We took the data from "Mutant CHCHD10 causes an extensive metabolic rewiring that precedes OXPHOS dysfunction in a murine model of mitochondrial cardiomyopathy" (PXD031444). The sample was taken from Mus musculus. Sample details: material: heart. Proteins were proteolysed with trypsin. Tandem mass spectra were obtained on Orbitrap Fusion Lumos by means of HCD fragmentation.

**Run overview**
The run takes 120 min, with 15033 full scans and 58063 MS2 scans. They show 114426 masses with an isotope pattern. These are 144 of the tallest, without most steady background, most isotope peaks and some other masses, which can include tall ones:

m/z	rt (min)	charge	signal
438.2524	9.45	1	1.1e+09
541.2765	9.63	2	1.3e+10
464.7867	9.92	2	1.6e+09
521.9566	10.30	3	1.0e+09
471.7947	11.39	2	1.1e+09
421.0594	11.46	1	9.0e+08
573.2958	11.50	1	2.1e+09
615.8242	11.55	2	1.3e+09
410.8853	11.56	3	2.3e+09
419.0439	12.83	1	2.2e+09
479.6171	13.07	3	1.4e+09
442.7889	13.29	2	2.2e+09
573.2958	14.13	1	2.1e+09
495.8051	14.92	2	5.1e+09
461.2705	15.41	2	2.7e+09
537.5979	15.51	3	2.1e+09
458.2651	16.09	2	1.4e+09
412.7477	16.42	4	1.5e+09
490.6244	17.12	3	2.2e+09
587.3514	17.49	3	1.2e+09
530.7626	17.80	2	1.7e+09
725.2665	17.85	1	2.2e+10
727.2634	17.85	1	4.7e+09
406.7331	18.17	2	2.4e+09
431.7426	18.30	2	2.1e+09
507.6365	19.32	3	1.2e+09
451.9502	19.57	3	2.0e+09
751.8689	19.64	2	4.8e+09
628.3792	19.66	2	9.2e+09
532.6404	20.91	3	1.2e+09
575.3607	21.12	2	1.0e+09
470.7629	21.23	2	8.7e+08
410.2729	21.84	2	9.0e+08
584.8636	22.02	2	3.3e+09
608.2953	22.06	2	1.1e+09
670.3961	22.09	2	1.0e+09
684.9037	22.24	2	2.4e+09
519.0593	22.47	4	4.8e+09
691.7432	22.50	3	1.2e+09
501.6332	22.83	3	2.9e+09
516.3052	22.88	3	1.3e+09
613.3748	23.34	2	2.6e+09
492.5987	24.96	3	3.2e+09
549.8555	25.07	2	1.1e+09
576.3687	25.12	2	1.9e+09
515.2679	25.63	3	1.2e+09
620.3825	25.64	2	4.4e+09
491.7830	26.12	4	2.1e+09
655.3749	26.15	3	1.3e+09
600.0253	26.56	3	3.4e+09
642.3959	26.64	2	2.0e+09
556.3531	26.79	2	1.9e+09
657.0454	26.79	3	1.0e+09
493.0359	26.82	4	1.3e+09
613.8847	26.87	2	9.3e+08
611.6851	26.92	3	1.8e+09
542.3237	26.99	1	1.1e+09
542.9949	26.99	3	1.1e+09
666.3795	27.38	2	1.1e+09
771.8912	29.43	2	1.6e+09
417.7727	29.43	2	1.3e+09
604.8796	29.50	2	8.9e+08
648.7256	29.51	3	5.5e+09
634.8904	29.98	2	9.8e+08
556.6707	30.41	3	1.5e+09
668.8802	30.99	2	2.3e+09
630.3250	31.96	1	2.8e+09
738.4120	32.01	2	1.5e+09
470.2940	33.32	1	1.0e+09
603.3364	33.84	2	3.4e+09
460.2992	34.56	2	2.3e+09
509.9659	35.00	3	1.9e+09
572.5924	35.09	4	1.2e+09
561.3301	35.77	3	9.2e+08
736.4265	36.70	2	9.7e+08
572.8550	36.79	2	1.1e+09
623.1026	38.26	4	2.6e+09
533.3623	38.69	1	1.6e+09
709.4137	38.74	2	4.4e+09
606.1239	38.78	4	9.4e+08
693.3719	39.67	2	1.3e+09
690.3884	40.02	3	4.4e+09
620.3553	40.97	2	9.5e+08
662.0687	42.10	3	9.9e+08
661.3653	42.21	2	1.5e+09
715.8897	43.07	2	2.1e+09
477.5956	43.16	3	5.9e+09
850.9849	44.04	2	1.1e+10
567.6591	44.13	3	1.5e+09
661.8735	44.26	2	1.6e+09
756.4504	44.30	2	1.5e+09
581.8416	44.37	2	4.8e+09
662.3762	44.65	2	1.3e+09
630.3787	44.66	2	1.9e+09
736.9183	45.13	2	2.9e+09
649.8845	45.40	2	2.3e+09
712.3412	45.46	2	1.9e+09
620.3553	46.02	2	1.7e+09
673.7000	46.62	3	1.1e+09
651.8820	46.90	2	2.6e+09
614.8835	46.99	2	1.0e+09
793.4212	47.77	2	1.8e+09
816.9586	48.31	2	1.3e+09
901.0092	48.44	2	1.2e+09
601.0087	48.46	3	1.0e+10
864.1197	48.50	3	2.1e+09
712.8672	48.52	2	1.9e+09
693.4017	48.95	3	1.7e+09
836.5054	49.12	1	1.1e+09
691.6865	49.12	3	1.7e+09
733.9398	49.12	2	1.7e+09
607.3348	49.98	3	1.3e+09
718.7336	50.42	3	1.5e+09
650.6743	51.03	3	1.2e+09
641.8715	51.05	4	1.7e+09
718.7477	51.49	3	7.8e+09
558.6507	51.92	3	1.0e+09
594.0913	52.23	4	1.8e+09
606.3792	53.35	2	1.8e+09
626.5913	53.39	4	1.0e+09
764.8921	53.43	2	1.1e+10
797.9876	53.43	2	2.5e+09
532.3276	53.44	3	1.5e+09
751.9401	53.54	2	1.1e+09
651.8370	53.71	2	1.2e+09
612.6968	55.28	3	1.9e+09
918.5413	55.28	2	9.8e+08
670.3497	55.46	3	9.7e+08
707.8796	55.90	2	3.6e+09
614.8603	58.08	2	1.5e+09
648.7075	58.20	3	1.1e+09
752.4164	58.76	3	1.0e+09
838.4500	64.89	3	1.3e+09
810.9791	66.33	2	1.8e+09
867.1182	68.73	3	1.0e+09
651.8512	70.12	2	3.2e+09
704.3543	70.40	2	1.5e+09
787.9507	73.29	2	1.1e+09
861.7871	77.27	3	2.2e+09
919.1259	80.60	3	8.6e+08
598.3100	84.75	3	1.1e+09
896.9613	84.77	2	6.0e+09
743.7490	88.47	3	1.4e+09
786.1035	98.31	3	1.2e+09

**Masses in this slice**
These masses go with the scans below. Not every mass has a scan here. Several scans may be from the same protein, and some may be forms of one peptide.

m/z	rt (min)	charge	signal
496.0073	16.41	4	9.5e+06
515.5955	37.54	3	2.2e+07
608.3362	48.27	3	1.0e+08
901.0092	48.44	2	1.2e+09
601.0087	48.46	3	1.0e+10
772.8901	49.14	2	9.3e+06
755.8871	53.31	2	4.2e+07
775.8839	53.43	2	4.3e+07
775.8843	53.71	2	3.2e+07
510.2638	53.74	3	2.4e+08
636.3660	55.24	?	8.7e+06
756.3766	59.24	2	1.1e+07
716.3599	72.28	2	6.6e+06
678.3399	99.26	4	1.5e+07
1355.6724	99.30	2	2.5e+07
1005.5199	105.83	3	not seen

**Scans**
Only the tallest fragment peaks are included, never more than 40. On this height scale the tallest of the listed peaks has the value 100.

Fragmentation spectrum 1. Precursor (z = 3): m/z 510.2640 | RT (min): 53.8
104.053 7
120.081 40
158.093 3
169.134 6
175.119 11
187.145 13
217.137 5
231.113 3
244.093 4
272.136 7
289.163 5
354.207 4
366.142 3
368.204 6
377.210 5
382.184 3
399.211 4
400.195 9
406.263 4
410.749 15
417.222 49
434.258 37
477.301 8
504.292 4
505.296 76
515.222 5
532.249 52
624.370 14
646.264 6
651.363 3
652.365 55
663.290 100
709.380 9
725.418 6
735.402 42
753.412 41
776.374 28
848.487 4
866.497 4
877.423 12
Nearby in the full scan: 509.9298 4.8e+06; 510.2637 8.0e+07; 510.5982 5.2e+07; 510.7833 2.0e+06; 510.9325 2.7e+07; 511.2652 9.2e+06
Rank 1: [TMTpro]-EAFTIMDQNR [confident, 99%]
Protein: Myosin regulatory light chain 2, ventricular/cardiac muscle isoform (Myl2, P51667) (or a close relative)
Peaks accounted for: 663.29 is y5, 505.30 is b2, 652.37 is b3, 532.25 is y4, 417.22 is y3, 735.40 is b4-18, 753.41 is b4, 120.08 is Imm-F, 434.26 is b1, 776.37 is y6, 624.37 is a3, 877.42 is y7, 175.12 is y1, 400.20 is y3-17, 477.30 is a2, 272.14 is y2-17, 104.05 is Imm-M, 725.42 is a4, 646.26 is y5-17, 515.22 is y4-17, 289.16 is y2, 866.50 is b5, 399.21 is y3-18, 406.26 is a1, 848.49 is b5-18, 244.09 is internal DQ, 158.09 is y1-17

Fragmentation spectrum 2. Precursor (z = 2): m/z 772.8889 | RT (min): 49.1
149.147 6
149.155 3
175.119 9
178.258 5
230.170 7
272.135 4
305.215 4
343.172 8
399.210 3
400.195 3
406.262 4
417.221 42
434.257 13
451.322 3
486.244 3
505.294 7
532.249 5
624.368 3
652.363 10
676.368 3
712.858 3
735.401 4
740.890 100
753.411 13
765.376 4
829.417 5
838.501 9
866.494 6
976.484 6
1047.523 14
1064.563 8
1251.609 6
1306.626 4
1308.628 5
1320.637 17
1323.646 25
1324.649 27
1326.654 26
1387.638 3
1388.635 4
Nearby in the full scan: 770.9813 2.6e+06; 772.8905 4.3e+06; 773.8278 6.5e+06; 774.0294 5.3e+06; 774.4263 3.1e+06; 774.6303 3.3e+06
Compared with scan 1, this peptide measures about 15.99 Da heavier. Recurring here: that scan's b1, b2, b3, b4, b5, y1, y3 and y4.
Rank 1: [TMTpro]-EAFTIM[Oxidation]DQNR [confident, 99%]
Protein: Myosin regulatory light chain 2, ventricular/cardiac muscle isoform (Myl2, P51667) (or a close relative)
Peaks accounted for: 740.89 is parent-64^2, 417.22 is y3, 1047.52 is y9-64, 753.41 is b4, 434.26 is b1, 652.36 is b3, 838.50 is a5, 175.12 is y1, 1064.56 is b7-64, 505.29 is b2, 866.49 is b5, 976.48 is y8-64, 829.42 is y7-64, 532.25 is y4, 272.14 is y2-17, 735.40 is b4-18, 305.22 is whole tag, 406.26 is a1, 400.20 is y3-17, 399.21 is y3-18, 624.37 is a3

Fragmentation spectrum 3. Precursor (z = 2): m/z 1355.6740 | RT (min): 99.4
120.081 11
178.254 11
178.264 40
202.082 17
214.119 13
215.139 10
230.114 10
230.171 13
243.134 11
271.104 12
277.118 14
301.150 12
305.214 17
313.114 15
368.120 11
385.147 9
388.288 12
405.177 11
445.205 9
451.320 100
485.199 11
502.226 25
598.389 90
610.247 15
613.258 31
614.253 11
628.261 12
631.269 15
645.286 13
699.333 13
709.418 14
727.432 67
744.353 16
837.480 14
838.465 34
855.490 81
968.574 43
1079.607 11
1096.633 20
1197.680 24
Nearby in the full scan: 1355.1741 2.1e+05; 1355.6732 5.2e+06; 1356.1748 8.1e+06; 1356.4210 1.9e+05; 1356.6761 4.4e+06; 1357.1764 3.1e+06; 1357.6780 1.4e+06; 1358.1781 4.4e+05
Rank 1: IEGGSSNVFSMFEQTQIQEFK[TMTpro] [confident, 99%]
Protein: Myosin regulatory light chain 2, ventricular/cardiac muscle isoform (Myl2, P51667)
Peaks accounted for: 451.32 is y1, 598.39 is y2, 855.49 is y4, 727.43 is y3, 968.57 is y5, 838.47 is y4-17, 1197.68 is y7, 1096.63 is y6, 305.21 is whole tag, 202.08 is internal SN, 744.35 is b8, 709.42 is y3-18, 837.48 is y4-18, 277.12 is internal FE, 645.29 is b7, 214.12 is internal NV, 301.15 is internal SNV, 628.26 is b7-17, 243.13 is b2, 1079.61 is y6-17, 405.18 is internal FEQ, 120.08 is Imm-F, 230.11 is internal QT, 215.14 is a2

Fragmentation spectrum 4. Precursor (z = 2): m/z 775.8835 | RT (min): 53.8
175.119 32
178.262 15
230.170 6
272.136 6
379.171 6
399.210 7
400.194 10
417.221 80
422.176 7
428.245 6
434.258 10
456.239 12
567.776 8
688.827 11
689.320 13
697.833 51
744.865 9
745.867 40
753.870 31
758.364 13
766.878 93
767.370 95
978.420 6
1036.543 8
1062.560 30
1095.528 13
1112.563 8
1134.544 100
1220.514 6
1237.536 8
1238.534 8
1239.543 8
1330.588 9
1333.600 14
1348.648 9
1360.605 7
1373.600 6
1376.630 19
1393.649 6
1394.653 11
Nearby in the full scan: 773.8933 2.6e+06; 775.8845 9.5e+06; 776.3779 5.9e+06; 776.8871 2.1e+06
Rank 1: [TMTpro]-EAFTIMDQNR, carrying a sodium ion in place of a proton (+21.982 Da) at an undetermined site [unlikely, 35%]
Protein: Myosin regulatory light chain 2, ventricular/cardiac muscle isoform (Myl2, P51667) (or a close relative), if the peptide is right
Peaks accounted for: 1134.54 is b7, 767.37 is parent-17^2, 766.88 is parent-18^2, 417.22 is y3, 175.12 is y1, 1095.53 is y9, 758.36 is y6-18, 456.24 is b1, 400.19 is y3-17, 399.21 is y3-18, 428.25 is a1, 272.14 is y2-17

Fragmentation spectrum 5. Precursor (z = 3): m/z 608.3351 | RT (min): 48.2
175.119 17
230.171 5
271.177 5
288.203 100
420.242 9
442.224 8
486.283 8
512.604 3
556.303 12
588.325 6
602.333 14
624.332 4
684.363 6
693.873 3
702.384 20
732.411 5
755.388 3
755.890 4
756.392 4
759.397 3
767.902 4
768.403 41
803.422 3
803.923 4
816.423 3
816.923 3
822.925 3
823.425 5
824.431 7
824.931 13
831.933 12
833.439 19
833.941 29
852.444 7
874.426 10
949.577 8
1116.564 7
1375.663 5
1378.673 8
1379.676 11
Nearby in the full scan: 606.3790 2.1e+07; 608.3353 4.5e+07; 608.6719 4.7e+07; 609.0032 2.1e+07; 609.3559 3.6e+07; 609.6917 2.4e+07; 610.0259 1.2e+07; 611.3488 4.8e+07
Rank 1: [TMTpro]-DGFIDK[TMTpro]NDLR plus a sodium ion in place of a proton (+21.982 Da), site not determined [probable, 90%]
Protein: Myosin regulatory light chain 2, ventricular/cardiac muscle isoform (Myl2, P51667)
Peaks accounted for: 288.20 is y2, 768.40 is b8^2, 702.38 is y9^2, 175.12 is y1, 602.33 is parent-18^3, 874.43 is b5, 420.24 is b1, 949.58 is y5, 684.36 is internal D[Cation:Na]K[TMTpro]N, 271.18 is y2-17, 624.33 is b3, 759.40 is b8-18^2, 693.87 is y9-17^2

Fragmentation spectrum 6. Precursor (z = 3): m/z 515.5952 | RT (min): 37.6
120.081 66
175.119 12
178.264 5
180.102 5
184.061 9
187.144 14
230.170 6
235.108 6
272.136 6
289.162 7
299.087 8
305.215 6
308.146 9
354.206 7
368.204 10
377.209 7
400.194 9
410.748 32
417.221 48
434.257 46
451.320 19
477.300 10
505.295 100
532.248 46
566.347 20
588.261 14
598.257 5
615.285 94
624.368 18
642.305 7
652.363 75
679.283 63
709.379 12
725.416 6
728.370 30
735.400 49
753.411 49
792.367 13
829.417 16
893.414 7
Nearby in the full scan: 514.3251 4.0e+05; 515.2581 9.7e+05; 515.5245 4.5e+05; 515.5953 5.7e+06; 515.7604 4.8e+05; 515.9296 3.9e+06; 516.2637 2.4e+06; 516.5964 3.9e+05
Same neutral mass as scan 2, in a different charge state, but 12 min earlier. Shared peaks include scan 2's b1, b2, b3, b4, y1, y3 and y4.
Rank 1: [TMTpro]-EAFTIM[Oxidation]DQNR [confident, 99%]
Protein: Myosin regulatory light chain 2, ventricular/cardiac muscle isoform (Myl2, P51667) (or a close relative)
Peaks accounted for: 505.30 is b2, 615.29 is y5-64, 652.36 is b3, 120.08 is Imm-F, 679.28 is y5, 735.40 is b4-18, 753.41 is b4, 417.22 is y3, 532.25 is y4, 434.26 is b1, 728.37 is y6-64, 624.37 is a3, 829.42 is y7-64, 792.37 is y6, 175.12 is y1, 477.30 is a2, 400.19 is y3-17, 893.41 is y7, 289.16 is y2, 725.42 is a4, 305.22 is whole tag, 272.14 is y2-17

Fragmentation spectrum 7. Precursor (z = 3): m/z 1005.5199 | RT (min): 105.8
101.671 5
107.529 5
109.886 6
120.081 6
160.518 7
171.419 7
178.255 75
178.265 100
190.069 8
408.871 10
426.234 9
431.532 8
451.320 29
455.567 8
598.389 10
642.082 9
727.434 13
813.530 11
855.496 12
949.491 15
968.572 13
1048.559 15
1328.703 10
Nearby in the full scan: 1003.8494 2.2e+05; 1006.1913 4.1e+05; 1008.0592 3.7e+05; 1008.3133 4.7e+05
Against scan 3, this peptide measures about 304.20 Da heavier. The peaks in common include scan 3's y1, y2, y3, y4 and y5. Moved by the same mass: scan 3's b7 to 949.49, b8 to 1048.56.
Rank 1: [TMTpro]-IEGGSSNVFSMFEQTQIQEFK[TMTpro] [probable, 90%]
Protein: Myosin regulatory light chain 2, ventricular/cardiac muscle isoform (Myl2, P51667)
Peaks accounted for: 451.32 is y1, 1048.56 is b8, 949.49 is b7, 968.57 is y5, 727.43 is y3, 855.50 is y4, 598.39 is y2, 120.08 is Imm-F

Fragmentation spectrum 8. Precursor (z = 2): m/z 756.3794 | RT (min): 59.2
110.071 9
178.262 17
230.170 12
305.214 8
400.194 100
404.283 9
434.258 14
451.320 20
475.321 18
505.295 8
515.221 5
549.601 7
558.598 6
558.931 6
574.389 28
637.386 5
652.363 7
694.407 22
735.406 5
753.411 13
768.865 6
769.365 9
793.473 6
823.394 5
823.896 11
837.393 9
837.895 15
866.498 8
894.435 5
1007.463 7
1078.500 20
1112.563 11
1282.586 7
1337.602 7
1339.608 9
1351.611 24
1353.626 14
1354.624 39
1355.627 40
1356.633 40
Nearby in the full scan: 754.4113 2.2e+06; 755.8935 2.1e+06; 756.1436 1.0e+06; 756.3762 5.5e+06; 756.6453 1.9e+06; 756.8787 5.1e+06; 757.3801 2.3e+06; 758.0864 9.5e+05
Compared with scan 1, this peptide measures about 17.03 Da lighter. The peaks in common include that scan's b1, b2, b3, b4 and b5. Moved by the same mass: scan 1's y3 to 400.19, y4 to 515.22.
Rank 1: [TMTpro]-EAFTIMDQN[Ammonia-loss]R [possible, 55%]; else [TMTpro]-EAFTIMDQ[Ammonia-loss]NR [unlikely, 15%]
Protein: Myosin regulatory light chain 2, ventricular/cardiac muscle isoform (Myl2, P51667) (or a close relative), if the peptide is right
Peaks accounted for (top candidate): 400.19 is y3, 1078.50 is y9, 434.26 is b1, 753.41 is b4, 1112.56 is b7, 305.21 is whole tag, 866.50 is b5, 505.30 is b2, 1007.46 is y8, 652.36 is b3, 735.41 is b4-18, 515.22 is y4

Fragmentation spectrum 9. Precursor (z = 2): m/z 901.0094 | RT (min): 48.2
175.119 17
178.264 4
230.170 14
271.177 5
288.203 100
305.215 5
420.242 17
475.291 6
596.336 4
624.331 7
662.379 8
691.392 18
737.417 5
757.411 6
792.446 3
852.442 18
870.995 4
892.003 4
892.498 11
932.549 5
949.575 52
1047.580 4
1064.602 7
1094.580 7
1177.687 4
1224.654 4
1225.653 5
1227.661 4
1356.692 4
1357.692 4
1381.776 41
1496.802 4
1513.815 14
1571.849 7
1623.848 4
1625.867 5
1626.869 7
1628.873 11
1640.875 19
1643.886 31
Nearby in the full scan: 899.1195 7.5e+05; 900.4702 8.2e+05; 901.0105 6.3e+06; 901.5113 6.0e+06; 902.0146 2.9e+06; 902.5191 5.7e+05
Relative to scan 5, the neutral mass is about 21.98 Da lighter. The peaks in common include scan 5's b1, b3, y1, y2 and y5. Shifted by that mass, divided by the ion's charge: scan 5's b5 to 852.44, b8^2 to 757.41, y9^2 to 691.39.
Rank 1: [TMTpro]-DGFIDK[TMTpro]NDLR [confident, 99%]
Protein: Myosin regulatory light chain 2, ventricular/cardiac muscle isoform (Myl2, P51667)
Peaks accounted for: 288.20 is y2, 949.58 is y5, 1381.78 is y9, 852.44 is b5, 691.39 is y9^2, 420.24 is b1, 175.12 is y1, 1513.82 is b8, 892.50 is parent-17^2, 662.38 is internal DK[TMTpro]N, 624.33 is b3, 1064.60 is y6, 475.29 is y5^2, 757.41 is b8^2, 737.42 is b4, 932.55 is y5-17, 271.18 is y2-17, 305.22 is whole tag, 596.34 is a3, 892.00 is parent-18^2, 1177.69 is y7, 1047.58 is y6-17

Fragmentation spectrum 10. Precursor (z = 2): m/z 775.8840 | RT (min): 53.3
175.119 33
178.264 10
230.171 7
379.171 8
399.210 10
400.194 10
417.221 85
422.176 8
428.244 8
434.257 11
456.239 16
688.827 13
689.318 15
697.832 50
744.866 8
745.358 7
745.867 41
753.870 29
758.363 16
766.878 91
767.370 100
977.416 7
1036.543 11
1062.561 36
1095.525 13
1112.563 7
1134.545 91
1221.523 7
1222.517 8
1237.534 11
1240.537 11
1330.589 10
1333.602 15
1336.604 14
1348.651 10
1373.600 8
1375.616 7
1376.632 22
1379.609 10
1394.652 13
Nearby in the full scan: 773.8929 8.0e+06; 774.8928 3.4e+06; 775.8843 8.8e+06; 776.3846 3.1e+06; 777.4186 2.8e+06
Rank 1: [TMTpro]-EAFTIMDQNR and a sodium ion in place of a proton (+21.982 Da), position not fixed by the fragments [unlikely, 25%]
Protein: Myosin regulatory light chain 2, ventricular/cardiac muscle isoform (Myl2, P51667) (or a close relative), if the peptide is right
Peaks accounted for: 767.37 is parent-17^2, 1134.55 is b7, 766.88 is parent-18^2, 417.22 is y3, 175.12 is y1, 456.24 is b1, 758.36 is y6-18, 1095.53 is y9, 399.21 is y3-18, 400.19 is y3-17, 428.24 is a1

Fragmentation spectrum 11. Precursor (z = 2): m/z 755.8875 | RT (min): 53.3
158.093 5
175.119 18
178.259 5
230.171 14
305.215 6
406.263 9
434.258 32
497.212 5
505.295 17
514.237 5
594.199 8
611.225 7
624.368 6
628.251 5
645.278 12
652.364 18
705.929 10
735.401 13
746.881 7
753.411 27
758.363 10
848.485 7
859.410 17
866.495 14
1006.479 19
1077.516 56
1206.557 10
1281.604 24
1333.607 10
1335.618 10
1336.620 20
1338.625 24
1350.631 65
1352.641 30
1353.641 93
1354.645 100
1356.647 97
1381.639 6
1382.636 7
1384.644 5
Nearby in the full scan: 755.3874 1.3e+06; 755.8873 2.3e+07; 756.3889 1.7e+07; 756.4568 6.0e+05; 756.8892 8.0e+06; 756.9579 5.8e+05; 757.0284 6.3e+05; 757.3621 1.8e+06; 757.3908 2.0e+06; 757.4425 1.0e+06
Compared with scan 1, this peptide measures about 18.01 Da lighter. The peaks in common include that scan's b1, b2, b3, b4, b5 and y1. Moved by the same mass: that scan's y4 to 514.24, y5 to 645.28, y6 to 758.36, y7 to 859.41.
Rank 1: [TMTpro]-EAFTIMD[Dehydrated]QNR [probable, 85%]
Protein: Myosin regulatory light chain 2, ventricular/cardiac muscle isoform (Myl2, P51667) (or a close relative)
Peaks accounted for: 1077.52 is y9, 434.26 is b1, 753.41 is b4, 1006.48 is y8, 175.12 is y1, 652.36 is b3, 505.30 is b2, 859.41 is y7, 866.50 is b5, 735.40 is b4-18, 645.28 is y5, 758.36 is y6, 406.26 is a1, 746.88 is parent-18^2, 848.49 is b5-18, 305.22 is whole tag, 624.37 is a3, 514.24 is y4, 628.25 is y5-17, 158.09 is y1-17, 497.21 is y4-17

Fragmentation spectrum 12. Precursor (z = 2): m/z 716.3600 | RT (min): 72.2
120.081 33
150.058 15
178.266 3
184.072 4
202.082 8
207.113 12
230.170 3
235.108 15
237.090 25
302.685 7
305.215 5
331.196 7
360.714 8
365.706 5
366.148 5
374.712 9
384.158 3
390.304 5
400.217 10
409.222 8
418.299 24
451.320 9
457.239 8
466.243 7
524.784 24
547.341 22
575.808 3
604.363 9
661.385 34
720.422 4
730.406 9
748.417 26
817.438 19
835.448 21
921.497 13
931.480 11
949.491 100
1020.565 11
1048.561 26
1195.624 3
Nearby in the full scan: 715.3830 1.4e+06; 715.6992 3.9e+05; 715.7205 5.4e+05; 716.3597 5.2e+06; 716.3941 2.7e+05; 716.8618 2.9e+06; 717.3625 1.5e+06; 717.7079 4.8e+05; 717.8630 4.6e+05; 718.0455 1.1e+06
Rank 1: [TMTpro]-IEGGSSNVFSM [confident, 99%]
Protein: Myosin regulatory light chain 2, ventricular/cardiac muscle isoform (Myl2, P51667)
Peaks accounted for: 949.49 is b7, 661.39 is b4, 120.08 is Imm-F, 1048.56 is b8, 748.42 is b5, 237.09 is y2, 418.30 is b1, 547.34 is b2, 835.45 is b6, 817.44 is b6-18, 235.11 is internal FS, 150.06 is y1, 921.50 is a7, 207.11 is internal FS-28, 1020.57 is a8, 931.48 is b7-18, 604.36 is b3, 730.41 is b5-18, 202.08 is internal SN, 390.30 is a1, 305.22 is whole tag, 366.15 is y3-18, 720.42 is a5, 184.07 is internal SN-18, 384.16 is y3, 1195.62 is b9

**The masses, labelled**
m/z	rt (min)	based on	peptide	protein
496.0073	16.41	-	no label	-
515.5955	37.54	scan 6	[TMTpro]-EAFTIM[Oxidation]DQNR	Myl2 (or a close relative)
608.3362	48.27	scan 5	[TMTpro]-DGFIDK[TMTpro]NDLR, carrying a sodium ion in place of a proton (+21.982 Da) at an undetermined site	Myl2
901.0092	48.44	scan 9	[TMTpro]-DGFIDK[TMTpro]NDLR	Myl2
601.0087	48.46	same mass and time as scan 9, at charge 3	[TMTpro]-DGFIDK[TMTpro]NDLR	Myl2
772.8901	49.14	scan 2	[TMTpro]-EAFTIM[Oxidation]DQNR	Myl2 (or a close relative)
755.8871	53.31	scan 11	[TMTpro]-EAFTIMD[Dehydrated]QNR	Myl2 (or a close relative)
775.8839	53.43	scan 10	[TMTpro]-EAFTIMDQNR, carrying a sodium ion in place of a proton (+21.982 Da) at an undetermined site (only a guess)	Myl2 (or a close relative), if the peptide is right
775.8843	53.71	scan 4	[TMTpro]-EAFTIMDQNR plus a sodium ion in place of a proton (+21.982 Da), site not determined (only a guess)	Myl2 (or a close relative), if the peptide is right
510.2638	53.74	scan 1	[TMTpro]-EAFTIMDQNR	Myl2 (or a close relative)
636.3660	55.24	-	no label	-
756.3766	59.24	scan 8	[TMTpro]-EAFTIMDQN[Ammonia-loss]R (uncertain)	Myl2 (or a close relative), if the peptide is right
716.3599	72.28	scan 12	[TMTpro]-IEGGSSNVFSM	Myl2
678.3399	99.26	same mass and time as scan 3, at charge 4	IEGGSSNVFSMFEQTQIQEFK[TMTpro]	Myl2
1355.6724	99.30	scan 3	IEGGSSNVFSMFEQTQIQEFK[TMTpro]	Myl2
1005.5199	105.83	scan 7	[TMTpro]-IEGGSSNVFSMFEQTQIQEFK[TMTpro]	Myl2

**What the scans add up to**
- Scans 1, 2, 3, 5, 6, 7, 9, 11 and 12: 4 peptides of Myosin regulatory light chain 2, ventricular/cardiac muscle isoform (Myl2, P51667). These scans cover residues 10-50 of its 166 residues. 1 of the peptides could also come from a close relative. Scans 4, 8 and 10 may belong here too.